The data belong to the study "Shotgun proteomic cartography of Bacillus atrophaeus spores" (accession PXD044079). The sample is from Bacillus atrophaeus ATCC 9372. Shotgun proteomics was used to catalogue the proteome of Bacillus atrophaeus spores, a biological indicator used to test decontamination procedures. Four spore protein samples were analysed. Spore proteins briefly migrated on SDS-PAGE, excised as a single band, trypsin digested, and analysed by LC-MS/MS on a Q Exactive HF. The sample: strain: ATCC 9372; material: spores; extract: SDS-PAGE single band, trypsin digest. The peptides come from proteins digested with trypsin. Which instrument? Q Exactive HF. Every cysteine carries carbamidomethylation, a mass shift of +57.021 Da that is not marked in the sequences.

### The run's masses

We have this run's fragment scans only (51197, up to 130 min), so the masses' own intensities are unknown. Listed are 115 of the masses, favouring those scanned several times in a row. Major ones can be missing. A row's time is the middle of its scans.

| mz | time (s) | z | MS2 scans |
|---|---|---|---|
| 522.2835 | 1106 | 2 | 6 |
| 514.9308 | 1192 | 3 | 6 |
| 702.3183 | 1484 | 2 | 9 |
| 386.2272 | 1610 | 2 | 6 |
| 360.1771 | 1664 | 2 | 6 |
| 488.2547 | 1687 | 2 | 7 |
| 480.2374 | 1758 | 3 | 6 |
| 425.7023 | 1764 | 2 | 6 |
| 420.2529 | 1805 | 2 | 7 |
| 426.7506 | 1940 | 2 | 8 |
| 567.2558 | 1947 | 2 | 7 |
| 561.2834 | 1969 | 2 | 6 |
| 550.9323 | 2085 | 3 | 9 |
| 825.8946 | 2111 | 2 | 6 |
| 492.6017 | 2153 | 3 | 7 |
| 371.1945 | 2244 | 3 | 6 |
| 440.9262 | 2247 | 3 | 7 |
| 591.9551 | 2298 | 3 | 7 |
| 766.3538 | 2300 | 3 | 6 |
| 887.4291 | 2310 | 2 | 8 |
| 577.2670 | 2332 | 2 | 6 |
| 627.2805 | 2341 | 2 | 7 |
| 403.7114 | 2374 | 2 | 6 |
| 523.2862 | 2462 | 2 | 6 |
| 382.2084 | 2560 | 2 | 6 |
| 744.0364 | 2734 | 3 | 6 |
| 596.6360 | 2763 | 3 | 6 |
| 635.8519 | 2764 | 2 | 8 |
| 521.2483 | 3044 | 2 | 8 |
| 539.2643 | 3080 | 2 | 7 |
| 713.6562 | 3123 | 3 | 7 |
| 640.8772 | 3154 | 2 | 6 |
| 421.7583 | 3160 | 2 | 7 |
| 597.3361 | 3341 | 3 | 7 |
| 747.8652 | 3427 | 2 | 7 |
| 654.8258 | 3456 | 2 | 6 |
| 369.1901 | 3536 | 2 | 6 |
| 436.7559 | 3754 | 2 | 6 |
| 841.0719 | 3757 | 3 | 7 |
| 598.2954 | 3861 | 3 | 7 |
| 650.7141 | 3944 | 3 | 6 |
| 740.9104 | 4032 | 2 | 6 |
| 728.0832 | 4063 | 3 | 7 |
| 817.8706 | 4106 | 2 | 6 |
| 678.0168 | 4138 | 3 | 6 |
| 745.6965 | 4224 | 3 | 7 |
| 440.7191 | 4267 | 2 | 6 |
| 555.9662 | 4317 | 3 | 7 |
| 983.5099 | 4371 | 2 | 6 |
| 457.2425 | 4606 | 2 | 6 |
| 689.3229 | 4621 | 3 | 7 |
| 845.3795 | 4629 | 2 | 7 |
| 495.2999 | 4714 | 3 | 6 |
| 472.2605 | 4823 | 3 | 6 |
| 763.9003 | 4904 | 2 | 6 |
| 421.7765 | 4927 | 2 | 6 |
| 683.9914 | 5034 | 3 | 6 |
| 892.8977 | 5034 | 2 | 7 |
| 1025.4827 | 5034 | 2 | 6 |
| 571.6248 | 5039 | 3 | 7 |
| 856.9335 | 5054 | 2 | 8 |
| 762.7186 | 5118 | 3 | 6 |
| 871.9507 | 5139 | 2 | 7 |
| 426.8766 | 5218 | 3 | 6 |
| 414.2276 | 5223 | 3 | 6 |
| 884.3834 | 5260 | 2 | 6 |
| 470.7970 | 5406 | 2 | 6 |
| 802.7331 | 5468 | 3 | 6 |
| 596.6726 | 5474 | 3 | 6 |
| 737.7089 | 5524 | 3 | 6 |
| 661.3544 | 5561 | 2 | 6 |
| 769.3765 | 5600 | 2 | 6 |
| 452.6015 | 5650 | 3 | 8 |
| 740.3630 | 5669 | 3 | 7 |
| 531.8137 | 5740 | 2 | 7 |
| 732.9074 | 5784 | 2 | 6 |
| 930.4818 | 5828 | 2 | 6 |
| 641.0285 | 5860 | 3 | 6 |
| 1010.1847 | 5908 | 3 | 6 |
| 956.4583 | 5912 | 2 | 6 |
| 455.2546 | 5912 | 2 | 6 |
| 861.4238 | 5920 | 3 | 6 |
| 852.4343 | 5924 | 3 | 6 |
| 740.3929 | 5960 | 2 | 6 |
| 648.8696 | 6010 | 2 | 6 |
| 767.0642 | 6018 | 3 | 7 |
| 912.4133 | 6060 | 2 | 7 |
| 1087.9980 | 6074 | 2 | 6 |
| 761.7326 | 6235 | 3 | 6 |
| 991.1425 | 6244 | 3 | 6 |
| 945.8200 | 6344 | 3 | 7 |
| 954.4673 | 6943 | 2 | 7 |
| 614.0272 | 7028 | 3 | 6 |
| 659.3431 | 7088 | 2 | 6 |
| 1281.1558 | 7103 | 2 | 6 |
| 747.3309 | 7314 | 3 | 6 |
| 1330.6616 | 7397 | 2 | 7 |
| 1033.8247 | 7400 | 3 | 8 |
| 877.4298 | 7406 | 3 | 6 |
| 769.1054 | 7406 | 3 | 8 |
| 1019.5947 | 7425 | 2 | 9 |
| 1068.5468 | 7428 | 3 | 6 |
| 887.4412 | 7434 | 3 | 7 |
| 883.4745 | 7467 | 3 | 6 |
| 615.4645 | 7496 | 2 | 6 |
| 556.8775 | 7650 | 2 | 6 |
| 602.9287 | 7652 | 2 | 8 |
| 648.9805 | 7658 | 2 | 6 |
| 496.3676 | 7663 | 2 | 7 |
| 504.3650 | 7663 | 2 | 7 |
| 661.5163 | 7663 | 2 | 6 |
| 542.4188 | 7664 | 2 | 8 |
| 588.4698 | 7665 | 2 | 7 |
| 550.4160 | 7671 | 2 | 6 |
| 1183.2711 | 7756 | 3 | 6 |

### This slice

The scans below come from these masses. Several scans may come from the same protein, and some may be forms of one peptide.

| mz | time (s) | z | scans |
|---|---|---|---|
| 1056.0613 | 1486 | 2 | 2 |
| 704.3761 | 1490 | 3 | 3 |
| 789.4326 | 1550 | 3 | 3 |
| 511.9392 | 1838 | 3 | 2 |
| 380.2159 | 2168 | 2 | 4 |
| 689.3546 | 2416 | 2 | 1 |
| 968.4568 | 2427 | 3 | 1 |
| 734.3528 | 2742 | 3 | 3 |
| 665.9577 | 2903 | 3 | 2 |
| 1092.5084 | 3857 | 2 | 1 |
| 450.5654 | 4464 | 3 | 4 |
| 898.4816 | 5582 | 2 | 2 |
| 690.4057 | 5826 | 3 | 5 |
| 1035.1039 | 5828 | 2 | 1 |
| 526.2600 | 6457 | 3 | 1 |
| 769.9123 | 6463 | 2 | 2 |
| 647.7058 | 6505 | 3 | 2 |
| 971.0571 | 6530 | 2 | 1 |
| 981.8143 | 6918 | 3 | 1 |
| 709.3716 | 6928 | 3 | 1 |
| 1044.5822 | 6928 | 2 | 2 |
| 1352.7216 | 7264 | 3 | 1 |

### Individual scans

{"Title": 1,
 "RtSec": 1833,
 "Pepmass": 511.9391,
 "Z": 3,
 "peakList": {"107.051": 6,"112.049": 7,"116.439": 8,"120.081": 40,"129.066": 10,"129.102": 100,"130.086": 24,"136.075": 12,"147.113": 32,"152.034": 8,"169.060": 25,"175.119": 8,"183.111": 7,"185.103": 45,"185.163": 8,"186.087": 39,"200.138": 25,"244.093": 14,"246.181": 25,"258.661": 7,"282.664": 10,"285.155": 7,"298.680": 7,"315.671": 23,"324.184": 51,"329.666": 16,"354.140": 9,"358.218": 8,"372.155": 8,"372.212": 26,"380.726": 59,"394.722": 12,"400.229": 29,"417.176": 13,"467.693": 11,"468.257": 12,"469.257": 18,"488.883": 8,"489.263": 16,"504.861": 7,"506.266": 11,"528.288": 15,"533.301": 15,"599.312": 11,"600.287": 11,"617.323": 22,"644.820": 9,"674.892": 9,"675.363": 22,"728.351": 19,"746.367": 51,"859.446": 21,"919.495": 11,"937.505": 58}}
Best candidate: RKDQFLEQNEVK
ID confidence: confident, 99%
Source protein: Dihydrolipoyllysine-residue succinyltransferase component of 2-oxoglutarate dehydrogenase complex (BATR1942_08350, A0ABM5LXY8)
Peak assignments: imm F at 120.08 | y_1-18 at 129.10 | y_1-17 at 130.09 | y_1 at 147.11 | y_2 at 246.18 | b_5-17(2+) at 329.67 | b_6(2+) at 394.72 | b_3 at 400.23 | y_4 at 489.26 | parent-17(3+) at 506.27 | b_4 at 528.29 | y_5-18 at 599.31 | y_5 at 617.32 | b_10(2+) at 644.82 | b_5 at 675.36 | y_6-18 at 728.35 | y_6 at 746.37 | y_7 at 859.45

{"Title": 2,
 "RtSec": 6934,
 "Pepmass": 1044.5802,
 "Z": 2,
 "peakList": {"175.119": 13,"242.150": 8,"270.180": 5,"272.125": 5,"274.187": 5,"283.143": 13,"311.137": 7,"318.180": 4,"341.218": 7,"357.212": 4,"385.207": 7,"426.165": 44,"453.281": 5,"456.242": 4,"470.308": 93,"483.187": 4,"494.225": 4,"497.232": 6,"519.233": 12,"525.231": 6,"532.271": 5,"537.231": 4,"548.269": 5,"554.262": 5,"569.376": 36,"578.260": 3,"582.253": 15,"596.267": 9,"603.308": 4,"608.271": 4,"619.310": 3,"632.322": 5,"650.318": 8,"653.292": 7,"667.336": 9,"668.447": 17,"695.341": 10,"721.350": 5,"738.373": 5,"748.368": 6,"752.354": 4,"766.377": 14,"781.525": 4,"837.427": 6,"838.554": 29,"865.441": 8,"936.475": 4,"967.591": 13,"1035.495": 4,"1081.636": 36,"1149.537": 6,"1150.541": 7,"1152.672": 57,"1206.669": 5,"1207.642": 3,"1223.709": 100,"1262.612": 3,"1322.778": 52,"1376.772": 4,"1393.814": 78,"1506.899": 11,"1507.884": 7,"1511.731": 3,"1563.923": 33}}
Best candidate: FYDVGIAVAANEGLVVPVVR
ID confidence: confident, 99%
Source protein: Dihydrolipoyllysine-residue succinyltransferase component of 2-oxoglutarate dehydrogenase complex (BATR1942_08350, A0ABM5LXY8)
Peak assignments: y_1 at 175.12 | int. GIA at 242.15 | int. VGI at 270.18 | int. DVG at 272.13 | y_2 at 274.19 | a_2 at 283.14 | b_2 at 311.14 | int. VGIA at 341.22 | int. DVGI at 385.21 | b_3 at 426.17 | y_4-17 at 453.28 | y_4 at 470.31 | b_4 at 525.23 | a_5 at 554.26 | y_5 at 569.38 | b_5 at 582.25 | y_6 at 668.45 | b_6 at 695.34 | b_7-18 at 748.37 | b_7 at 766.38 | y_7 at 781.53 | y_8 at 838.55 | b_8 at 865.44 | b_9 at 936.48 | y_9 at 967.59 | y_10 at 1081.64 | y_11 at 1152.67 | y_12 at 1223.71 | y_13 at 1322.78 | y_14 at 1393.81 | y_15 at 1506.90 | y_16 at 1563.92

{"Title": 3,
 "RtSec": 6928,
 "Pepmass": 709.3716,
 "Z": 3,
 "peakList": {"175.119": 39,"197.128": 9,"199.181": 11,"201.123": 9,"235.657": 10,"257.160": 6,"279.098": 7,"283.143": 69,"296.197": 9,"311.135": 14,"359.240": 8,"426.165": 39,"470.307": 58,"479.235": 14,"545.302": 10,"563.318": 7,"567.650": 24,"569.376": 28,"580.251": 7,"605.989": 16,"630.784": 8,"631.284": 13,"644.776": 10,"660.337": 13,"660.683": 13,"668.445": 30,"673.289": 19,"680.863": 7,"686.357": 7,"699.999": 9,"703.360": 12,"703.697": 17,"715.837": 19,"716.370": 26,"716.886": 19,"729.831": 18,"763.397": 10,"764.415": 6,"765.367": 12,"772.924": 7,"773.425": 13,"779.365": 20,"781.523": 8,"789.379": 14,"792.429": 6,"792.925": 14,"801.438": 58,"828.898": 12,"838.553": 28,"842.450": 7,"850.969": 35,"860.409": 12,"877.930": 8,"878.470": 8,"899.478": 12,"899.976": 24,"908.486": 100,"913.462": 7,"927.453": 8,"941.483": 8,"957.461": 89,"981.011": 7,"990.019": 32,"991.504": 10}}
Relative to scan 2, this peptide measures about 37.95 Da heavier. Recurring here: that scan's b_2, b_3, y_1, y_4, y_5, y_6, y_7 and y_8.
Best candidate: FYDVGIAVAANEGLVVPVVR with a calcium ion in place of two protons (+37.947 Da) (unlocalised)
ID confidence: fairly confident, 90%
Source protein: Dihydrolipoyllysine-residue succinyltransferase component of 2-oxoglutarate dehydrogenase complex (BATR1942_08350, A0ABM5LXY8)
Peak assignments: y_1 at 175.12 | int. VP at 197.13 | y_4(2+) at 235.66 | y_2-17 at 257.16 | int. YD at 279.10 | a_2 at 283.14 | int. VVP at 296.20 | b_2 at 311.14 | b_3 at 426.17 | y_4 at 470.31 | y_17(3+) at 567.65 | y_5 at 569.38 | y_18(3+) at 605.99 | y_6 at 668.45 | y_13(2+) at 680.86 | parent-18(3+) at 703.36 | parent-17(3+) at 703.70 | y_15-17(2+) at 764.42 | y_15(2+) at 772.92 | y_15(2+)+i at 773.43 | y_7 at 781.52 | y_16-18(2+) at 792.43 | y_16-17(2+) at 792.93 | y_16(2+) at 801.44 | y_8 at 838.55 | y_17-17(2+) at 842.45 | y_17(2+) at 850.97 | y_18-18(2+) at 899.48 | y_18-17(2+) at 899.98 | y_18(2+) at 908.49 | y_19-18(2+) at 981.01 | y_19(2+) at 990.02

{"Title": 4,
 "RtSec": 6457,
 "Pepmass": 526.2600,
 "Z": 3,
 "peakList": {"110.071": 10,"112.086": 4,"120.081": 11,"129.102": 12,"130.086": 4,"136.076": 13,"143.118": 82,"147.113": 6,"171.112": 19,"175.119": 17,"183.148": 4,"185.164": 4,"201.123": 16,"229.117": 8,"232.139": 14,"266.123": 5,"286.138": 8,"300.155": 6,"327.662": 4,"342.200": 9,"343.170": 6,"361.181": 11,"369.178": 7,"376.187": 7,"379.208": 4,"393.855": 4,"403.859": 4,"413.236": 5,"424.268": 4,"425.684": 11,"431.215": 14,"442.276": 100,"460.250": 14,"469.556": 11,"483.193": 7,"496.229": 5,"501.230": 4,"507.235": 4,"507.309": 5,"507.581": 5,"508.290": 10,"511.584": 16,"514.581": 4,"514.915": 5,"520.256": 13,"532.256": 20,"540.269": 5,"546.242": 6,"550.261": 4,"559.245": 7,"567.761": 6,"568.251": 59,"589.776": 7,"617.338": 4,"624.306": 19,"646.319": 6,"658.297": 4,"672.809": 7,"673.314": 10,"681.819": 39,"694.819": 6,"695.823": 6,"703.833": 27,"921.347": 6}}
Best candidate: GIDLSQIPTGDPLGR and a calcium ion in place of two protons (+37.947 Da), position not fixed by the fragments
ID confidence: fairly confident, 90%
Source protein: Dihydrolipoyllysine-residue succinyltransferase component of 2-oxoglutarate dehydrogenase complex (BATR1942_08350, A0ABM5LXY8)
Peak assignments: imm R-17 at 112.09 | a_2 at 143.12 | b_2 at 171.11 | y_1 at 175.12 | y_2 at 232.14 | b_3 at 286.14 | int. IDL at 342.20 | y_4-18 at 424.27 | y_8(2+) at 425.68 | y_12(3+) at 431.22 | y_4 at 442.28 | y_13(3+) at 469.56 | parent-18(3+) at 520.26 | y_11(2+) at 589.78 | y_12(2+) at 646.32 | y_13-18(2+) at 694.82 | y_13(2+) at 703.83

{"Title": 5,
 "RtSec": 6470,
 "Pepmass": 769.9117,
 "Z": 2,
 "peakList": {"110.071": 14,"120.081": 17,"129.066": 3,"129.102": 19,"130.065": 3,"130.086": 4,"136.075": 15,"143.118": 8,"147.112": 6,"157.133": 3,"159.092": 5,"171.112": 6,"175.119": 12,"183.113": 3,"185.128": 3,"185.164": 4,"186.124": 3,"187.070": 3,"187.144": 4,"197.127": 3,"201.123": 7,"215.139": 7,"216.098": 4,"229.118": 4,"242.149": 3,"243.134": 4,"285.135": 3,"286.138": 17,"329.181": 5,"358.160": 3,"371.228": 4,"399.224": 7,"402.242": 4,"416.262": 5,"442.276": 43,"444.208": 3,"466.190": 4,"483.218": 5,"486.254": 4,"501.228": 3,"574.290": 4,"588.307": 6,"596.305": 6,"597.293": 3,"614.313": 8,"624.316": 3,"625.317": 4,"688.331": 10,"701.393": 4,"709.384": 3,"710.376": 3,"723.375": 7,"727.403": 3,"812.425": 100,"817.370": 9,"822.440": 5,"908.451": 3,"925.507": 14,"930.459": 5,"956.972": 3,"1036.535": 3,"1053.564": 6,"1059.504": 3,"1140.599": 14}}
Against scan 4, this peptide measures about 37.95 Da lighter. Shared peaks include scan 4's b_2, b_3, y_1 and y_4.
Best candidate: GIDLSQIPTGDPLGR
ID confidence: fairly confident, 95%
Source protein: Dihydrolipoyllysine-residue succinyltransferase component of 2-oxoglutarate dehydrogenase complex (BATR1942_08350, A0ABM5LXY8)
Peak assignments: a_2 at 143.12 | b_2 at 171.11 | y_1 at 175.12 | int. LS-18 at 183.11 | int. LS at 201.12 | int. SQ at 216.10 | int. ID at 229.12 | int. QI at 242.15 | b_3 at 286.14 | int. LSQ at 329.18 | a_4 at 371.23 | b_4 at 399.22 | y_4 at 442.28 | int. DLSQ at 444.21 | b_5 at 486.25 | b_6-18 at 596.31 | b_6-17 at 597.29 | b_6 at 614.31 | b_7-18 at 709.38 | b_7-17 at 710.38 | b_7 at 727.40 | y_8 at 812.43 | y_10-17 at 1036.54 | y_10 at 1053.56 | y_11 at 1140.60

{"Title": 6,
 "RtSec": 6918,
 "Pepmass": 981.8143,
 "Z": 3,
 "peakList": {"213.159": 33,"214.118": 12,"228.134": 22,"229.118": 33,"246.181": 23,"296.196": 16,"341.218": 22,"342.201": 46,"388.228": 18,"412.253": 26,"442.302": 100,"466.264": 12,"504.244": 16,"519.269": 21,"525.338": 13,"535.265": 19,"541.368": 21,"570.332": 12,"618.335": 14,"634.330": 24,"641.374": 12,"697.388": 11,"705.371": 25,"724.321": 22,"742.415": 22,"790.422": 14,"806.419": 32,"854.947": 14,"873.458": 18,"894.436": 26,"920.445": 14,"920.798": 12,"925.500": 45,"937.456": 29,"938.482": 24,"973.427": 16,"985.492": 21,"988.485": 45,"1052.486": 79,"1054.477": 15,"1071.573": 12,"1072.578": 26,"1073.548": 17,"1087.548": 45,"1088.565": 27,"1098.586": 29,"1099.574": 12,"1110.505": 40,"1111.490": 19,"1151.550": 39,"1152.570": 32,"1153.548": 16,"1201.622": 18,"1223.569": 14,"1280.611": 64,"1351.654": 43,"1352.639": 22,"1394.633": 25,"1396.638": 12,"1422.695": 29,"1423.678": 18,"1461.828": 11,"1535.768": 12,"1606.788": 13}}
Best candidate: LVEVQQTSAMLTTFNEVDMTAVM(ox)NVR
ID confidence: fairly confident, 95%
Source protein: Dihydrolipoyllysine-residue succinyltransferase component of 2-oxoglutarate dehydrogenase complex (BATR1942_08350, A0ABM5LXY8)
Peak assignments: b_2 at 213.16 | b_3 at 342.20 | y_3 at 388.23 | y_4 at 535.27 | y_5-64 at 570.33 | y_5 at 634.33 | y_6-64 at 641.37 | b_6 at 697.39 | y_6 at 705.37 | y_7-64 at 742.42 | y_7 at 806.42 | y_8-64 at 873.46 | y_8 at 937.46 | b_9-18 at 938.48 | y_9-64 at 988.49 | y_9 at 1052.49 | b_10 at 1087.55 | y_10 at 1151.55 | y_11 at 1280.61 | y_12 at 1394.63

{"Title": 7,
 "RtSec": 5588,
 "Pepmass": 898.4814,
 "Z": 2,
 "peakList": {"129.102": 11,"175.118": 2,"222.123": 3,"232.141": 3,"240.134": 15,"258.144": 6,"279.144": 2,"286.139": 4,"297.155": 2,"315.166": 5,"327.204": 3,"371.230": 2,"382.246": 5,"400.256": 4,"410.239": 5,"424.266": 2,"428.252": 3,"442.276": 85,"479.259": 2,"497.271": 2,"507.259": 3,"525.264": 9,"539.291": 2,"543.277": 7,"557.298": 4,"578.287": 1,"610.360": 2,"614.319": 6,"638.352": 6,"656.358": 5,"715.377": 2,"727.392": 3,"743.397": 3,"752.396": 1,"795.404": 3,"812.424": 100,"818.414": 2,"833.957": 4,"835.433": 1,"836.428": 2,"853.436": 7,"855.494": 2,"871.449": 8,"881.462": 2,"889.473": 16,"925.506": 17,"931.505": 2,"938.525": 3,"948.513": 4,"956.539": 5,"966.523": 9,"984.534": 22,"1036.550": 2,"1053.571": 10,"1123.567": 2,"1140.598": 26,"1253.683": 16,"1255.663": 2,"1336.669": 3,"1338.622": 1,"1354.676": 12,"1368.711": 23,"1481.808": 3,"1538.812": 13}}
Relative to scan 5, the neutral mass is about 257.14 Da heavier. The peaks in common include that scan's y_1, y_4, y_8, y_10 and y_11. Moved by the same mass: scan 5's b_2 to 428.25 (b_4 here), b_3 to 543.28 (b_5 here), b_4 to 656.36 (b_6 here), b_5 to 743.40 (b_7 here), b_6 to 871.45 (b_8 here).
Best candidate: EKGIDLSQIPTGDPLGR
ID confidence: confident, 99%
Source protein: Dihydrolipoyllysine-residue succinyltransferase component of 2-oxoglutarate dehydrogenase complex (BATR1942_08350, A0ABM5LXY8)
Peak assignments: y_1 at 175.12 | y_2 at 232.14 | b_2-18 at 240.13 | b_2 at 258.14 | int. GID at 286.14 | b_3-18 at 297.16 | b_3 at 315.17 | a_4 at 400.26 | b_4-18 at 410.24 | y_4-18 at 424.27 | b_4 at 428.25 | y_4 at 442.28 | b_5-18 at 525.26 | y_5-18 at 539.29 | b_5 at 543.28 | y_5 at 557.30 | y_6 at 614.32 | b_6-18 at 638.35 | b_6 at 656.36 | y_7 at 715.38 | b_7 at 743.40 | y_8-17 at 795.40 | y_8 at 812.42 | y_16(2+) at 833.96 | b_8-18 at 853.44 | b_8 at 871.45 | parent-18(2+) at 889.47 | y_9 at 925.51 | a_9 at 956.54 | b_9-18 at 966.52 | b_9 at 984.53 | y_10-17 at 1036.55 | y_10 at 1053.57 | y_11-17 at 1123.57 | y_11 at 1140.60 | y_12 at 1253.68 | b_13-18 at 1336.67 | b_13 at 1354.68 | y_13 at 1368.71 | y_14 at 1481.81 | y_15 at 1538.81

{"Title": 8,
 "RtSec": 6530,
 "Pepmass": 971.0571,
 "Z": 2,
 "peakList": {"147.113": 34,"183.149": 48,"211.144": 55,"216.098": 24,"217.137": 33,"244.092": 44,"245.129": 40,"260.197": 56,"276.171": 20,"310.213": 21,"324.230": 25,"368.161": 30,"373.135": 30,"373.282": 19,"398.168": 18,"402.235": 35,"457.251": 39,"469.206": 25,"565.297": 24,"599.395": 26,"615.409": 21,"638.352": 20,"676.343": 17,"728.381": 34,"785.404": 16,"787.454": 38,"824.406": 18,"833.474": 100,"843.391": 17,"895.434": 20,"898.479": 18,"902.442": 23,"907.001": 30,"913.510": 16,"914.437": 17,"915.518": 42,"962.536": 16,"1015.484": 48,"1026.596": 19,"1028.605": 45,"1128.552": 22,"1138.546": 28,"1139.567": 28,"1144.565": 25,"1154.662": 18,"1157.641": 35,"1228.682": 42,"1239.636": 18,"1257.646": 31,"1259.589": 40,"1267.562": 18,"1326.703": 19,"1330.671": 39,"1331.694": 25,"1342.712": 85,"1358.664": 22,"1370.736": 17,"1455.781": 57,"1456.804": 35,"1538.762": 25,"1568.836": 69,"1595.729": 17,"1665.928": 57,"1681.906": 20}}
Best candidate: KFPLLNAEIQGDELIIK
ID confidence: confident, 99%
Source protein: Dihydrolipoyllysine-residue succinyltransferase component of 2-oxoglutarate dehydrogenase complex (BATR1942_08350, A0ABM5LXY8)
Peak assignments: y_1 at 147.11 | int. PL-28 at 183.15 | int. PL at 211.14 | int. FP at 245.13 | y_2 at 260.20 | b_2 at 276.17 | int. PLL at 324.23 | y_3 at 373.28 | b_5 at 599.40 | y_5 at 615.41 | int. PLLNAE at 638.35 | b_13(2+) at 728.38 | y_7 at 787.45 | y_15(2+) at 833.47 | y_8-17 at 898.48 | y_16(2+) at 907.00 | b_8 at 913.51 | y_8 at 915.52 | parent-17(2+) at 962.54 | b_9 at 1026.60 | y_9 at 1028.61 | b_10 at 1154.66 | y_10 at 1157.64 | y_11 at 1228.68 | b_12 at 1326.70 | y_12 at 1342.71 | y_13 at 1455.78 | b_14 at 1568.84 | y_15 at 1665.93 | b_15 at 1681.91

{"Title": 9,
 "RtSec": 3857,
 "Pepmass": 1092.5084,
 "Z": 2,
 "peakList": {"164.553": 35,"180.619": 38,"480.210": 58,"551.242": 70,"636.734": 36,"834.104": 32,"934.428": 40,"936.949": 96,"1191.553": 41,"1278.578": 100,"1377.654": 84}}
Best candidate: (pyro)-QAEPAAQQVSQEAQEESKSR
ID confidence: fairly confident, 90%
Source protein: Dihydrolipoyllysine-residue succinyltransferase component of 2-oxoglutarate dehydrogenase complex (BATR1942_08350, A0ABM5LXY8)
Peak assignments: b_5 at 480.21 | b_6 at 551.24 | y_17(2+) at 936.95 | y_10 at 1191.55 | y_11 at 1278.58 | y_12 at 1377.65

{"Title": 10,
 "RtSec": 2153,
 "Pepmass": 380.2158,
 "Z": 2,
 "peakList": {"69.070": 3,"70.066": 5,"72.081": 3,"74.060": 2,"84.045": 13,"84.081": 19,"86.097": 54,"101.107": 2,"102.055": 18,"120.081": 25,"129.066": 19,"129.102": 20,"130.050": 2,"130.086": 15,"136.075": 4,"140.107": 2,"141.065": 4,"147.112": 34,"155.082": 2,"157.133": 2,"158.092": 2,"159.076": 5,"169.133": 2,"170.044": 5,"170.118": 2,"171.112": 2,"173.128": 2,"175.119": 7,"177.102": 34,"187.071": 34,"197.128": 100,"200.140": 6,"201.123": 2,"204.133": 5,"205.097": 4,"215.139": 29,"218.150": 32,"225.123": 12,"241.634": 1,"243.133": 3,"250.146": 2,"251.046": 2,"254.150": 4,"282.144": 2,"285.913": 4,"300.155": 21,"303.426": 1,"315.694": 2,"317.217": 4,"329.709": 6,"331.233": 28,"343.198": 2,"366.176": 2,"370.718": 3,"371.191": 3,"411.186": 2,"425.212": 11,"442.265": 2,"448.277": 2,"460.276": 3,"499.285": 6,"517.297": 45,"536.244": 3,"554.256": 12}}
Best candidate: EIGELAK
ID confidence: confident, 99%
Source protein: Dihydrolipoyllysine-residue succinyltransferase component of 2-oxoglutarate dehydrogenase complex (BATR1942_08350, A0ABM5LXY8)
Peak assignments: imm E-18 at 84.05 | imm K-17 at 84.08 | imm L/I at 86.10 | imm K at 101.11 | a_1 at 102.06 | y_1-18 at 129.10 | y_1-17 at 130.09 | y_1 at 147.11 | int. GE-28 at 159.08 | int. IG at 171.11 | int. GE at 187.07 | y_2-18 at 200.14 | y_2-17 at 201.12 | a_2 at 215.14 | y_2 at 218.15 | b_2-18 at 225.12 | b_2 at 243.13 | y_5-18(2+) at 250.15 | b_3-18 at 282.14 | b_3 at 300.16 | y_6(2+) at 315.69 | y_3 at 331.23 | int. GELA at 371.19 | b_4-18 at 411.19 | y_4-18 at 442.27 | y_4 at 460.28 | y_5-18 at 499.29 | y_5 at 517.30

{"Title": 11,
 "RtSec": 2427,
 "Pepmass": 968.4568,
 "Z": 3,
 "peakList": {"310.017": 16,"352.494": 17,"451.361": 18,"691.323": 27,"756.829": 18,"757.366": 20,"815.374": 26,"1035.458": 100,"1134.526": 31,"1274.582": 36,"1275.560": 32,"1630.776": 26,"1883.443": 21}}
Best candidate: SENTKEEKQAEPAAQQVSQEAQEESK
ID confidence: tentative, 60%
Source protein: Dihydrolipoyllysine-residue succinyltransferase component of 2-oxoglutarate dehydrogenase complex (BATR1942_08350, A0ABM5LXY8), if the peptide is right
Peak assignments: y_6 at 691.32 | b_14(2+) at 757.37 | y_9 at 1035.46 | y_10 at 1134.53 | b_11 at 1274.58

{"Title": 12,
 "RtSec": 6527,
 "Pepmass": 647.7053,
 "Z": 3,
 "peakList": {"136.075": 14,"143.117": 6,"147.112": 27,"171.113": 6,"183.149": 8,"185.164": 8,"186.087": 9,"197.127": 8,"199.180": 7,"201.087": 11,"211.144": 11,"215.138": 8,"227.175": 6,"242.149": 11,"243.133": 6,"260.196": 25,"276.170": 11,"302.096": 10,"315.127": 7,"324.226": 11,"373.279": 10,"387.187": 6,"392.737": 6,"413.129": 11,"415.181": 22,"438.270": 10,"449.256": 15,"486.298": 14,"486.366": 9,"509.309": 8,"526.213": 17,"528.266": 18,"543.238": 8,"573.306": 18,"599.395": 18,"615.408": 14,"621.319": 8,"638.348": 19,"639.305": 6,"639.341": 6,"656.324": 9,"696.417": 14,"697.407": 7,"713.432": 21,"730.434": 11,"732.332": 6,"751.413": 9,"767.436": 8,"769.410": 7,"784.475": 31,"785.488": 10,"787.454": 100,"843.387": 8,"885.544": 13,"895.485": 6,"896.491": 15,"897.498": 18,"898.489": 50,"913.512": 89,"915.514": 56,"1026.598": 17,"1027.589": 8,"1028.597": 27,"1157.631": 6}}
The same neutral mass as scan 8, in a different charge state and at about the same time. Shared peaks include that scan's y_1, y_2, y_3, y_5, y_7, y_8, y_9 and y_10.
Best candidate: KFPLLNAEIQGDELIIK
ID confidence: confident, 99%
Source protein: Dihydrolipoyllysine-residue succinyltransferase component of 2-oxoglutarate dehydrogenase complex (BATR1942_08350, A0ABM5LXY8)
Peak assignments: y_1 at 147.11 | int. PL-28 at 183.15 | int. NA at 186.09 | int. LL-28 at 199.18 | int. AE at 201.09 | int. PL at 211.14 | int. EI-28 at 215.14 | int. LL at 227.18 | int. IQ at 242.15 | int. EI at 243.13 | y_2 at 260.20 | b_2 at 276.17 | int. GDE at 302.10 | int. NAE at 315.13 | int. PLL at 324.23 | y_3 at 373.28 | b_7(2+) at 392.74 | int. GDEL at 415.18 | int. PLLN at 438.27 | y_8-18(2+) at 449.26 | y_4 at 486.37 | int. PLLNA at 509.31 | b_5 at 599.40 | y_5 at 615.41 | int. PLLNAE at 638.35 | b_6 at 713.43 | y_6 at 730.43 | b_7-17 at 767.44 | b_7 at 784.48 | y_7 at 787.45 | b_8-17 at 896.49 | y_8-18 at 897.50 | y_8-17 at 898.49 | b_8 at 913.51 | y_8 at 915.51 | b_9 at 1026.60 | y_9 at 1028.60 | y_10 at 1157.63

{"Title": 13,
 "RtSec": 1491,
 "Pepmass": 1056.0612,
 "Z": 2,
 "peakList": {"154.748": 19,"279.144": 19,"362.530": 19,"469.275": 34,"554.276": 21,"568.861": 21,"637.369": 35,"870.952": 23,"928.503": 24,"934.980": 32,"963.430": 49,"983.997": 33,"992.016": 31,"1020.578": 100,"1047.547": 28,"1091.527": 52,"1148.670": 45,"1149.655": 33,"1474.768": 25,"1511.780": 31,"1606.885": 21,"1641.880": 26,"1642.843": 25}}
Best candidate: KQDVEAYEKPSAKPAPQPK
ID confidence: fairly confident, 90%
Source protein: Dihydrolipoyllysine-residue succinyltransferase component of 2-oxoglutarate dehydrogenase complex (BATR1942_08350, A0ABM5LXY8)
Peak assignments: y_4 at 469.28 | y_6 at 637.37 | b_8 at 963.43 | y_18(2+) at 992.02 | y_10 at 1020.58 | parent-17(2+) at 1047.55 | b_9 at 1091.53 | y_11 at 1148.67 | b_13 at 1474.77 | b_15 at 1642.84

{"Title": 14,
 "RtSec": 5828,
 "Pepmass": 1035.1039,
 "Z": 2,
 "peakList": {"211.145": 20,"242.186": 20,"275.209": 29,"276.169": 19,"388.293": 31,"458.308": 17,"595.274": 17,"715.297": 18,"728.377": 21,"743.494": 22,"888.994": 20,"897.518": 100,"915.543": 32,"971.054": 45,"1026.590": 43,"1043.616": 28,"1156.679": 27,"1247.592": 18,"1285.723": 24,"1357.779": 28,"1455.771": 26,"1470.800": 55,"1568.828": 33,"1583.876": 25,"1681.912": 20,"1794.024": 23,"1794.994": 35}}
Relative to scan 8, this peptide measures about 128.09 Da heavier. Recurring here: scan 8's b_2, b_9, b_13(2+), b_14 and b_15. Shifted by that mass: scan 8's y_1 to 275.21 (y_2 here), y_2 to 388.29 (y_3 here), y_5 to 743.49 (y_6 here), y_7 to 915.54 (y_8 here), y_8 to 1043.62 (y_9 here).
Best candidate: KFPLLNAEIQGDELIIKK
ID confidence: confident, 99%
Source protein: Dihydrolipoyllysine-residue succinyltransferase component of 2-oxoglutarate dehydrogenase complex (BATR1942_08350, A0ABM5LXY8)
Peak assignments: int. PL at 211.15 | int. IK at 242.19 | y_2 at 275.21 | b_2 at 276.17 | y_3 at 388.29 | b_13(2+) at 728.38 | y_6 at 743.49 | b_16-18(2+) at 888.99 | y_16(2+) at 897.52 | y_8 at 915.54 | y_17(2+) at 971.05 | b_9 at 1026.59 | y_9 at 1043.62 | y_10 at 1156.68 | y_11 at 1285.72 | b_13 at 1455.77 | y_13 at 1470.80 | b_14 at 1568.83 | y_14 at 1583.88 | b_15 at 1681.91 | y_16 at 1794.02 | b_16 at 1794.99

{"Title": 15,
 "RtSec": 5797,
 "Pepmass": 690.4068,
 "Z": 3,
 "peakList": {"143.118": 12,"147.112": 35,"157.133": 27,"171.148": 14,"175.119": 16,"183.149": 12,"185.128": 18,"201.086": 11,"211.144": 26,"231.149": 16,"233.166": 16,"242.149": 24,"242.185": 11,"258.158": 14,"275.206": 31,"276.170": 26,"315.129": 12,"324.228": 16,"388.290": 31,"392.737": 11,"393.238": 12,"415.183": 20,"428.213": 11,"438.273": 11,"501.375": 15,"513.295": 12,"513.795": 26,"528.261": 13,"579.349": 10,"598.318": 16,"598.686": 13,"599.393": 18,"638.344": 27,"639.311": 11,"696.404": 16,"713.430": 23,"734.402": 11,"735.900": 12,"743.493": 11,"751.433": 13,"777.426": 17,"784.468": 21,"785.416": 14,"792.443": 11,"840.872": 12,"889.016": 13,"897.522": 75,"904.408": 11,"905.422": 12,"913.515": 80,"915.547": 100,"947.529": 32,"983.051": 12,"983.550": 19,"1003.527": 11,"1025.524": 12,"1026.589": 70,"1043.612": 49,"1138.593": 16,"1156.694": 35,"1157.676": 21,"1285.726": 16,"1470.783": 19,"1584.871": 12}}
Same neutral mass as scan 14, in a different charge state. The peaks in common include that scan's y_2, y_3, y_6, y_8, y_9, y_10, y_11 and y_16(2+).
Best candidate: KFPLLNAEIQGDELIIKK
ID confidence: confident, 99%
Source protein: Dihydrolipoyllysine-residue succinyltransferase component of 2-oxoglutarate dehydrogenase complex (BATR1942_08350, A0ABM5LXY8)
Peak assignments: y_1 at 147.11 | int. PL-28 at 183.15 | int. AE at 201.09 | int. PL at 211.14 | int. IQ at 242.15 | int. IK at 242.19 | b_2-18 at 258.16 | y_2 at 275.21 | b_2 at 276.17 | int. NAE at 315.13 | int. PLL at 324.23 | y_3 at 388.29 | b_7(2+) at 392.74 | int. GDEL at 415.18 | int. LNAE at 428.21 | int. PLLN at 438.27 | y_4 at 501.38 | y_9-18(2+) at 513.30 | b_9(2+) at 513.80 | y_16(3+) at 598.69 | b_5 at 599.39 | int. PLLNAE at 638.34 | b_6-17 at 696.40 | b_6 at 713.43 | y_13(2+) at 735.90 | y_6 at 743.49 | b_7 at 784.47 | y_14(2+) at 792.44 | b_16-18(2+) at 889.02 | y_16(2+) at 897.52 | b_8 at 913.52 | y_8 at 915.55 | b_9 at 1026.59 | y_9 at 1043.61 | y_10 at 1156.69 | y_11 at 1285.73

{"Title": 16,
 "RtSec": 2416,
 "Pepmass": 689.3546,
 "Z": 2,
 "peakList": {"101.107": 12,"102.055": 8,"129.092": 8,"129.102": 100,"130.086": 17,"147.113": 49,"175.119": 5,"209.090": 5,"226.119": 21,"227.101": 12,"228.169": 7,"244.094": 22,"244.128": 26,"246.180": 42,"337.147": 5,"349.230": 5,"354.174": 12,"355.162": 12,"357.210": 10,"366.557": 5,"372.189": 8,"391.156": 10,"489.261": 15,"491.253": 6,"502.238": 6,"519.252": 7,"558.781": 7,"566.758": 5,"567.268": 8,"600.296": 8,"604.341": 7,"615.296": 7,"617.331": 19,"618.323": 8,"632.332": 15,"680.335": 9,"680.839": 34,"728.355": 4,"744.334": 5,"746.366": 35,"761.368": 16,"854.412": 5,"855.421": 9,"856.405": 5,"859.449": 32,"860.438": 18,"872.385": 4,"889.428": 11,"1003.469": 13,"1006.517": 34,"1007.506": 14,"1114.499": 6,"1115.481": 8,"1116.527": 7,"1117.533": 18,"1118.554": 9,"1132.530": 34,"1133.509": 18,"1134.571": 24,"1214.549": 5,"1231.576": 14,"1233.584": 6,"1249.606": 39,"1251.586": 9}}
Compared with scan 1, the neutral mass is about 156.10 Da lighter. Shared peaks include that scan's y_1, y_2, y_4, y_5, y_6 and y_7. Moved by the same mass, divided by the ion's charge: scan 1's b_3 to 244.13 (b_2 here), b_4 to 372.19 (b_3 here), b_5 to 519.25 (b_4 here), b_10(2+) to 566.76 (b_9(2+) here).
Best candidate: KDQFLEQNEVK
ID confidence: confident, 99%
Source protein: Dihydrolipoyllysine-residue succinyltransferase component of 2-oxoglutarate dehydrogenase complex (BATR1942_08350, A0ABM5LXY8)
Peak assignments: a_1 at 101.11 | imm E at 102.06 | y_1-18 at 129.10 | y_1-17 at 130.09 | y_1 at 147.11 | b_2-18 at 226.12 | b_2-17 at 227.10 | y_2-18 at 228.17 | b_2 at 244.13 | y_2 at 246.18 | b_3-18 at 354.17 | b_3-17 at 355.16 | y_3-18 at 357.21 | b_3 at 372.19 | int. DQF at 391.16 | y_4 at 489.26 | b_8(2+) at 502.24 | b_4 at 519.25 | y_9-18(2+) at 558.78 | b_9(2+) at 566.76 | y_5-17 at 600.30 | a_5 at 604.34 | y_5 at 617.33 | b_5 at 632.33 | parent-18(2+) at 680.34 | parent-17(2+) at 680.84 | y_6-18 at 728.36 | y_6 at 746.37 | b_6 at 761.37 | y_7 at 859.45 | b_7 at 889.43 | b_8 at 1003.47 | y_8 at 1006.52 | b_9-18 at 1114.50 | b_9-17 at 1115.48 | y_9-17 at 1117.53 | b_9 at 1132.53 | y_9 at 1134.57 | b_10-17 at 1214.55 | b_10 at 1231.58 | y_10 at 1249.61

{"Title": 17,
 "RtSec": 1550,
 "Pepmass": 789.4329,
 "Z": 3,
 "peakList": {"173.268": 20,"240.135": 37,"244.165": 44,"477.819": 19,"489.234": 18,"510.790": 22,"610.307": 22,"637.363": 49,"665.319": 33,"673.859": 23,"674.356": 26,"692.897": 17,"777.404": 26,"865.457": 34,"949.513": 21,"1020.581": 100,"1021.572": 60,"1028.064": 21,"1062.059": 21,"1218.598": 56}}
Relative to scan 13, this peptide measures about 255.17 Da heavier. Recurring here: that scan's y_6 and y_10. Moved by the same mass: that scan's b_8 to 1218.60 (b_10 here).
Best candidate: VRKQDVEAYEKPSAKPAPQPK
ID confidence: fairly confident, 90%
Source protein: Dihydrolipoyllysine-residue succinyltransferase component of 2-oxoglutarate dehydrogenase complex (BATR1942_08350, A0ABM5LXY8)
Peak assignments: y_2 at 244.17 | y_10(2+) at 510.79 | y_6 at 637.36 | b_11(2+) at 673.86 | b_11(2+)+i at 674.36 | b_15(2+) at 865.46 | b_17(2+) at 949.51 | y_10 at 1020.58 | b_19(2+) at 1062.06 | b_10 at 1218.60

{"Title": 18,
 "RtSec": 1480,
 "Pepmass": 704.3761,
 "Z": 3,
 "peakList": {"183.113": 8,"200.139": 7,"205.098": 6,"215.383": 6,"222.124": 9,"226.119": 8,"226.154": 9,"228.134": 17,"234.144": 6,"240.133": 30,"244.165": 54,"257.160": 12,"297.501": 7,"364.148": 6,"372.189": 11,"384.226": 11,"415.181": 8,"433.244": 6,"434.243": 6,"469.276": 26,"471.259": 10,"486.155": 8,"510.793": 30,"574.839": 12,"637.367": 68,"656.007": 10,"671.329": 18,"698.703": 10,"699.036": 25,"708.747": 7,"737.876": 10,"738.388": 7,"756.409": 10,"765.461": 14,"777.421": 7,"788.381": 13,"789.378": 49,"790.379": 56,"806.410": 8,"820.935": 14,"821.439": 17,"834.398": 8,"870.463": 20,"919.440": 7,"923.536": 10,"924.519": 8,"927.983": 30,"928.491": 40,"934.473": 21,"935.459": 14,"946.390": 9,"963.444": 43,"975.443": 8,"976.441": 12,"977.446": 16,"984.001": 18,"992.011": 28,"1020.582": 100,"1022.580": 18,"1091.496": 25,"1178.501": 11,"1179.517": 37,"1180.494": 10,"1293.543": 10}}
The same neutral mass as scan 13, at another charge and at about the same time. Shared peaks include scan 13's b_8, y_4, y_6, y_10 and y_18(2+).
Best candidate: KQDVEAYEKPSAKPAPQPK
ID confidence: confident, 99%
Source protein: Dihydrolipoyllysine-residue succinyltransferase component of 2-oxoglutarate dehydrogenase complex (BATR1942_08350, A0ABM5LXY8)
Peak assignments: int. AK at 200.14 | int. PQ at 226.12 | y_2-18 at 226.15 | b_2-17 at 240.13 | y_2 at 244.17 | b_2 at 257.16 | int. EAY at 364.15 | b_3 at 372.19 | int. KPSA at 384.23 | int. DVEA at 415.18 | y_4 at 469.28 | b_4 at 471.26 | y_10(2+) at 510.79 | y_11(2+) at 574.84 | y_6 at 637.37 | b_6 at 671.33 | parent-17(3+) at 698.70 | b_13(2+) at 737.88 | y_14(2+) at 756.41 | y_7 at 765.46 | y_15(2+) at 820.94 | y_15(2+)+i at 821.44 | b_7 at 834.40 | b_16(2+) at 870.46 | y_9 at 923.54 | y_17(2+) at 927.98 | y_17(2+)+i at 928.49 | b_17(2+) at 934.47 | b_8 at 963.44 | y_18(2+) at 992.01 | y_10 at 1020.58

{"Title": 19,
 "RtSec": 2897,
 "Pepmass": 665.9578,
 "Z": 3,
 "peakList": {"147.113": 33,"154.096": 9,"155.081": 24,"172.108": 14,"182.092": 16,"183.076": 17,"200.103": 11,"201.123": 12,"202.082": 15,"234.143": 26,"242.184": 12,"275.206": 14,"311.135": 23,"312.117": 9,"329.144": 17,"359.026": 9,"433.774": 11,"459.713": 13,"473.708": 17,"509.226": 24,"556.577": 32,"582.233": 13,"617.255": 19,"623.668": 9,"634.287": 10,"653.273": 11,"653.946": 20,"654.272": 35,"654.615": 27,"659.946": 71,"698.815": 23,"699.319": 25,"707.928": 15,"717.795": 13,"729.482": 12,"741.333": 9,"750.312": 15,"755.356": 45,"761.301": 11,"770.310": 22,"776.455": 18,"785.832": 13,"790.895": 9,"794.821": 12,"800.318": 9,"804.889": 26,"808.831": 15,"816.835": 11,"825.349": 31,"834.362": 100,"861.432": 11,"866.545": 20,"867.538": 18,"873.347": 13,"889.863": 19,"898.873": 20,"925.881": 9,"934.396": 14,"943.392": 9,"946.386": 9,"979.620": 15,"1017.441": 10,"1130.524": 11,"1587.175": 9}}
Best candidate: QAEPAAQQVSQEAQEESK, carrying a calcium ion in place of two protons (+37.947 Da) at an undetermined site
ID confidence: tentative, 40%
Source protein: Dihydrolipoyllysine-residue succinyltransferase component of 2-oxoglutarate dehydrogenase complex (BATR1942_08350, A0ABM5LXY8), if the peptide is right
Peak assignments: y_1 at 147.11 | a_2 at 172.11 | b_2-18 at 182.09 | b_2-17 at 183.08 | b_2 at 200.10 | y_2 at 234.14 | b_3-18 at 311.14 | b_3-17 at 312.12 | b_3 at 329.14 | y_15(3+) at 556.58 | parent-18(3+) at 659.95 | y_13(2+) at 750.31 | y_14(2+) at 785.83 | y_15-18(2+) at 825.35 | y_15(2+) at 834.36 | y_16-18(2+) at 889.86 | y_16(2+) at 898.87 | y_17-17(2+) at 925.88 | y_17(2+) at 934.40

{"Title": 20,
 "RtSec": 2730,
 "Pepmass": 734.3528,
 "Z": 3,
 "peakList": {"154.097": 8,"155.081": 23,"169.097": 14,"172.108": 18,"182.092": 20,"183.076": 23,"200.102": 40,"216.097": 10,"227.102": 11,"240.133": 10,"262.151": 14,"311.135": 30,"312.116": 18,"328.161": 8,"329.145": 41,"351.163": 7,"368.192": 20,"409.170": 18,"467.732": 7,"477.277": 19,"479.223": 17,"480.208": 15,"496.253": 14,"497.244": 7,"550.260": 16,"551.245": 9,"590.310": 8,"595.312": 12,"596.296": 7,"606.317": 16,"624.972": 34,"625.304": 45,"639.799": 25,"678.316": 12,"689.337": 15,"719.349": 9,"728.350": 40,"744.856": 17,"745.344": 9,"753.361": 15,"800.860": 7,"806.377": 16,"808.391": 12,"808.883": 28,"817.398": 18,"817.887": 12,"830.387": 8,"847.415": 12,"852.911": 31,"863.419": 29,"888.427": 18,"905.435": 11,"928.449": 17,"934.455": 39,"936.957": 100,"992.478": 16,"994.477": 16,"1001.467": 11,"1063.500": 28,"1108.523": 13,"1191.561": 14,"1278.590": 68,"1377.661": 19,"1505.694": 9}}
Relative to scan 9, this peptide measures about 17.03 Da heavier. Shared peaks include scan 9's y_10, y_11, y_12 and y_17(2+).
Best candidate: QAEPAAQQVSQEAQEESKSR
ID confidence: confident, 99%
Source protein: Dihydrolipoyllysine-residue succinyltransferase component of 2-oxoglutarate dehydrogenase complex (BATR1942_08350, A0ABM5LXY8)
Peak assignments: int. PA at 169.10 | a_2 at 172.11 | b_2-18 at 182.09 | b_2-17 at 183.08 | b_2 at 200.10 | int. SQ at 216.10 | int. EP at 227.10 | int. PAA at 240.13 | y_2 at 262.15 | b_3-18 at 311.14 | b_3-17 at 312.12 | int. AQQ at 328.16 | b_3 at 329.15 | int. PAAQ at 368.19 | b_4-17 at 409.17 | y_8(2+) at 467.73 | y_4 at 477.28 | b_5-18 at 479.22 | b_5-17 at 480.21 | int. PAAQQ at 496.25 | b_6-18 at 550.26 | b_6-17 at 551.25 | y_5 at 606.32 | y_17(3+) at 624.97 | y_17(3+)+i at 625.30 | y_11(2+) at 639.80 | b_7-18 at 678.32 | y_12(2+) at 689.34 | parent-18(3+) at 728.35 | y_13-17(2+) at 744.86 | y_13(2+) at 753.36 | b_8-18 at 806.38 | y_14-18(2+) at 808.39 | y_14-17(2+) at 808.88 | y_14(2+) at 817.40 | y_15(2+) at 852.91 | y_7 at 863.42 | y_16(2+) at 888.43 | b_9-18 at 905.44 | y_17-17(2+) at 928.45 | y_8 at 934.46 | y_17(2+) at 936.96 | b_10-18 at 992.48 | y_18(2+) at 1001.47 | y_9 at 1063.50 | y_10 at 1191.56 | y_11 at 1278.59 | y_12 at 1377.66

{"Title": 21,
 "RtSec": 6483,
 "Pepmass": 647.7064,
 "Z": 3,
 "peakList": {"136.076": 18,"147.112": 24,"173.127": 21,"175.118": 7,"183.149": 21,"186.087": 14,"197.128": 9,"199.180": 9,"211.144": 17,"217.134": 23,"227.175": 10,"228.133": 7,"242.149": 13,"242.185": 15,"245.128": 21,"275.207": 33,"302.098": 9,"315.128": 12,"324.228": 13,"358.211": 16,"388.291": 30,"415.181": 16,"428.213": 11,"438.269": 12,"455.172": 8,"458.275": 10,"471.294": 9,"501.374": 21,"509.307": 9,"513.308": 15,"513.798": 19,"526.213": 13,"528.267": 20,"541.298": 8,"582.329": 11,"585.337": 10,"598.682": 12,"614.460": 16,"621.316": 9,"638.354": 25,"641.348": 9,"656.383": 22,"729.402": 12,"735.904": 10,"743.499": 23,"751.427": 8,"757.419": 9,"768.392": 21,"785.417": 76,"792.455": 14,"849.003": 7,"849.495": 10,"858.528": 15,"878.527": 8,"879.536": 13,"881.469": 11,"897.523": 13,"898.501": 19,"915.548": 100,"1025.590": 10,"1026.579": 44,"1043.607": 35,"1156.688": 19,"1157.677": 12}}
Relative to scan 14, this peptide measures about 128.10 Da lighter. The peaks in common include scan 14's y_2, y_3, y_6, y_8, y_9, y_10 and y_16(2+). Shifted by that mass: that scan's b_9 to 898.50 (b_8 here).
Best candidate: FPLLNAEIQGDELIIKK
ID confidence: confident, 99%
Source protein: Dihydrolipoyllysine-residue succinyltransferase component of 2-oxoglutarate dehydrogenase complex (BATR1942_08350, A0ABM5LXY8)
Peak assignments: y_1 at 147.11 | int. PL-28 at 183.15 | int. NA at 186.09 | int. LL-28 at 199.18 | int. PL at 211.14 | a_2 at 217.13 | int. LL at 227.18 | int. LN at 228.13 | int. IQ at 242.15 | int. IK at 242.19 | b_2 at 245.13 | y_2 at 275.21 | int. GDE at 302.10 | int. NAE at 315.13 | int. PLL at 324.23 | b_3 at 358.21 | y_3 at 388.29 | int. GDEL at 415.18 | int. LNAE at 428.21 | int. PLLN at 438.27 | y_8(2+) at 458.28 | b_4 at 471.29 | y_4 at 501.37 | int. PLLNA at 509.31 | y_9-18(2+) at 513.31 | y_9-17(2+) at 513.80 | b_5 at 585.34 | y_16(3+) at 598.68 | y_5 at 614.46 | int. PLLNAE at 638.35 | b_6 at 656.38 | y_13(2+) at 735.90 | y_6 at 743.50 | a_7 at 757.42 | b_7-17 at 768.39 | b_7 at 785.42 | y_14(2+) at 792.46 | y_15(2+) at 849.00 | y_7 at 858.53 | b_8-17 at 881.47 | y_16(2+) at 897.52 | b_8 at 898.50 | y_8 at 915.55 | y_9-18 at 1025.59 | y_9 at 1043.61 | y_10 at 1156.69

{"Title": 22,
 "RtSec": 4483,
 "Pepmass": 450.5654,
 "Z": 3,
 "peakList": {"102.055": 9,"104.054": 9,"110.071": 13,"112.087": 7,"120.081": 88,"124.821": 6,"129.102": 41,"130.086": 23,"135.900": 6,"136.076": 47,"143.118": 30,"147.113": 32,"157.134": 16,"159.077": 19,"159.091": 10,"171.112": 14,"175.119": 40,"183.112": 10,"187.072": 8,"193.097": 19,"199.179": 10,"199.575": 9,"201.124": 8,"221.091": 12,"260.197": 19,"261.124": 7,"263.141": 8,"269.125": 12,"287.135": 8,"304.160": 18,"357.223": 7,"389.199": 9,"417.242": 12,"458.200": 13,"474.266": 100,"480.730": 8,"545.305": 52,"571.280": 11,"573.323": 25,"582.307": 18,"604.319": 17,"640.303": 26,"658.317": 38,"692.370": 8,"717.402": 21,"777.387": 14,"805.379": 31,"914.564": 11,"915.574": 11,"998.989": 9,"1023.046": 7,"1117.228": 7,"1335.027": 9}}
Best candidate: DADRLSFAGIER
ID confidence: confident, 99%
Source protein: Dihydrolipoyllysine-residue succinyltransferase component of 2-oxoglutarate dehydrogenase complex (BATR1942_08350, A0ABM5LXY8)
Peak assignments: imm E at 102.06 | imm R-17 at 112.09 | imm F at 120.08 | int. GI-28 at 143.12 | a_2 at 159.08 | int. GI at 171.11 | y_1 at 175.12 | int. LS-18 at 183.11 | b_2 at 187.07 | int. LS at 201.12 | b_4-17(2+) at 221.09 | y_2-17 at 287.14 | y_2 at 304.16 | int. RLS at 357.22 | y_3 at 417.24 | b_4 at 458.20 | y_4 at 474.27 | y_5 at 545.31 | b_5 at 571.28 | y_10(2+) at 582.31 | b_6-18 at 640.30 | b_6 at 658.32 | y_6 at 692.37 | a_7 at 777.39 | b_7 at 805.38

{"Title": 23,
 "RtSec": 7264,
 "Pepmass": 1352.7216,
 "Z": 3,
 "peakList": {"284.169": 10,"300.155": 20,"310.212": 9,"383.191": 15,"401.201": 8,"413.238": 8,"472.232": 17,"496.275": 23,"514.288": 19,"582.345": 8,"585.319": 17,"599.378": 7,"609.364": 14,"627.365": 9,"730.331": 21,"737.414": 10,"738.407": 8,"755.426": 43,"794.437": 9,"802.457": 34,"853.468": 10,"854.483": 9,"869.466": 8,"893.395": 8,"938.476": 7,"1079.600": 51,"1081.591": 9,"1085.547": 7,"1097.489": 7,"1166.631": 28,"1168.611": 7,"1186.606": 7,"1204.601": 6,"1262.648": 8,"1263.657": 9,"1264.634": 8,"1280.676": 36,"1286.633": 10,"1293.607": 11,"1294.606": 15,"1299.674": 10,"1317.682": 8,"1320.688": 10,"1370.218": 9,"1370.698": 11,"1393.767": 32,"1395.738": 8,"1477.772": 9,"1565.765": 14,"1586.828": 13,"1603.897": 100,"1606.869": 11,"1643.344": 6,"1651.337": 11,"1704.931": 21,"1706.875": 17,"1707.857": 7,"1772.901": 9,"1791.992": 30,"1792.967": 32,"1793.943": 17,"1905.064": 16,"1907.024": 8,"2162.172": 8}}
Best candidate: LTLGELQGGSFTITNGGTFGSLLSTPILNSPQVGILGMHK
ID confidence: fairly confident, 90%
Source protein: Dihydrolipoyllysine-residue succinyltransferase component of 2-oxoglutarate dehydrogenase complex (BATR1942_08350, A0ABM5LXY8)
Peak assignments: y_2 at 284.17 | int. LGE at 300.16 | b_3-18 at 310.21 | int. TLGE at 401.20 | int. LGEL at 413.24 | y_4 at 472.23 | b_5-18 at 496.28 | b_5 at 514.29 | y_5 at 585.32 | b_6-18 at 609.36 | b_6 at 627.37 | b_7-18 at 737.41 | b_7-17 at 738.41 | b_7 at 755.43 | b_8-18 at 794.44 | y_15(2+) at 802.46 | y_8 at 854.48 | b_9 at 869.47 | b_10-18 at 938.48 | y_10 at 1079.60 | y_21(2+) at 1081.59 | b_11-18 at 1085.55 | y_11 at 1166.63 | b_12-18 at 1186.61 | b_12 at 1204.60 | y_12-18 at 1262.65 | y_12-17 at 1263.66 | y_12 at 1280.68 | b_13-18 at 1299.67 | b_13 at 1317.68 | y_27(2+) at 1370.22 | y_13 at 1393.77 | y_15 at 1603.90 | y_33(2+) at 1651.34 | y_16 at 1704.93 | y_34-17(2+) at 1706.88 | y_17 at 1791.99 | y_18 at 1905.06 | y_21 at 2162.17

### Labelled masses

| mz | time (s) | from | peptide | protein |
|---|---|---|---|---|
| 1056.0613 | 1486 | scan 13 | KQDVEAYEKPSAKPAPQPK | Dihydrolipoyllysine-residue succinyltransferase component of 2-oxoglutarate dehydrogenase complex (A0ABM5LXY8) |
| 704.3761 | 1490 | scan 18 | KQDVEAYEKPSAKPAPQPK | Dihydrolipoyllysine-residue succinyltransferase component of 2-oxoglutarate dehydrogenase complex (A0ABM5LXY8) |
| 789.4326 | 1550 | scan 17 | VRKQDVEAYEKPSAKPAPQPK | Dihydrolipoyllysine-residue succinyltransferase component of 2-oxoglutarate dehydrogenase complex (A0ABM5LXY8) |
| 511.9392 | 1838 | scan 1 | RKDQFLEQNEVK | Dihydrolipoyllysine-residue succinyltransferase component of 2-oxoglutarate dehydrogenase complex (A0ABM5LXY8) |
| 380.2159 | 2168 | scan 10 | EIGELAK | Dihydrolipoyllysine-residue succinyltransferase component of 2-oxoglutarate dehydrogenase complex (A0ABM5LXY8) |
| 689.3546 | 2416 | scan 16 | KDQFLEQNEVK | Dihydrolipoyllysine-residue succinyltransferase component of 2-oxoglutarate dehydrogenase complex (A0ABM5LXY8) |
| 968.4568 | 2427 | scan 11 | SENTKEEKQAEPAAQQVSQEAQEESK (uncertain) | Dihydrolipoyllysine-residue succinyltransferase component of 2-oxoglutarate dehydrogenase complex (A0ABM5LXY8), if the peptide is right |
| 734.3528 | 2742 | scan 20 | QAEPAAQQVSQEAQEESKSR | Dihydrolipoyllysine-residue succinyltransferase component of 2-oxoglutarate dehydrogenase complex (A0ABM5LXY8) |
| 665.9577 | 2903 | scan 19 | QAEPAAQQVSQEAQEESK, carrying a calcium ion in place of two protons (+37.947 Da) at an undetermined site (only a guess) | Dihydrolipoyllysine-residue succinyltransferase component of 2-oxoglutarate dehydrogenase complex (A0ABM5LXY8), if the peptide is right |
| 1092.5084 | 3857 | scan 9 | (pyro)-QAEPAAQQVSQEAQEESKSR | Dihydrolipoyllysine-residue succinyltransferase component of 2-oxoglutarate dehydrogenase complex (A0ABM5LXY8) |
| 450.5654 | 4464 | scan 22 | DADRLSFAGIER | Dihydrolipoyllysine-residue succinyltransferase component of 2-oxoglutarate dehydrogenase complex (A0ABM5LXY8) |
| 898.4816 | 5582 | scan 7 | EKGIDLSQIPTGDPLGR | Dihydrolipoyllysine-residue succinyltransferase component of 2-oxoglutarate dehydrogenase complex (A0ABM5LXY8) |
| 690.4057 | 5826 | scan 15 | KFPLLNAEIQGDELIIKK | Dihydrolipoyllysine-residue succinyltransferase component of 2-oxoglutarate dehydrogenase complex (A0ABM5LXY8) |
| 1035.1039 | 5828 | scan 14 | KFPLLNAEIQGDELIIKK | Dihydrolipoyllysine-residue succinyltransferase component of 2-oxoglutarate dehydrogenase complex (A0ABM5LXY8) |
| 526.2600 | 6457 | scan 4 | GIDLSQIPTGDPLGR with a calcium ion in place of two protons (+37.947 Da) (unlocalised) | Dihydrolipoyllysine-residue succinyltransferase component of 2-oxoglutarate dehydrogenase complex (A0ABM5LXY8) |
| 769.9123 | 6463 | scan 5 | GIDLSQIPTGDPLGR | Dihydrolipoyllysine-residue succinyltransferase component of 2-oxoglutarate dehydrogenase complex (A0ABM5LXY8) |
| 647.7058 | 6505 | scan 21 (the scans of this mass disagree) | FPLLNAEIQGDELIIKK | Dihydrolipoyllysine-residue succinyltransferase component of 2-oxoglutarate dehydrogenase complex (A0ABM5LXY8) |
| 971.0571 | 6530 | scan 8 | KFPLLNAEIQGDELIIK | Dihydrolipoyllysine-residue succinyltransferase component of 2-oxoglutarate dehydrogenase complex (A0ABM5LXY8) |
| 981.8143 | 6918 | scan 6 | LVEVQQTSAMLTTFNEVDMTAVM(ox)NVR | Dihydrolipoyllysine-residue succinyltransferase component of 2-oxoglutarate dehydrogenase complex (A0ABM5LXY8) |
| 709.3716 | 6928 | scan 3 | FYDVGIAVAANEGLVVPVVR and a calcium ion in place of two protons (+37.947 Da), position not fixed by the fragments | Dihydrolipoyllysine-residue succinyltransferase component of 2-oxoglutarate dehydrogenase complex (A0ABM5LXY8) |
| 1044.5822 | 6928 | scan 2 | FYDVGIAVAANEGLVVPVVR | Dihydrolipoyllysine-residue succinyltransferase component of 2-oxoglutarate dehydrogenase complex (A0ABM5LXY8) |
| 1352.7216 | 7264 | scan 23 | LTLGELQGGSFTITNGGTFGSLLSTPILNSPQVGILGMHK | Dihydrolipoyllysine-residue succinyltransferase component of 2-oxoglutarate dehydrogenase complex (A0ABM5LXY8) |

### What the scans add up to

- Scans 1, 2, 3, 4, 5, 6, 7, 8, 9, 10, 12, 13, 14, 15, 16, 17, 18, 20, 21, 22 and 23: 15 peptides of Dihydrolipoyllysine-residue succinyltransferase component of 2-oxoglutarate dehydrogenase complex (BATR1942_08350, A0ABM5LXY8). These scans cover residues 102-121, 134-171, 203-228, 231-242, 259-315 and 322-361 of its 417 residues. Scans 11 and 19 may belong here too.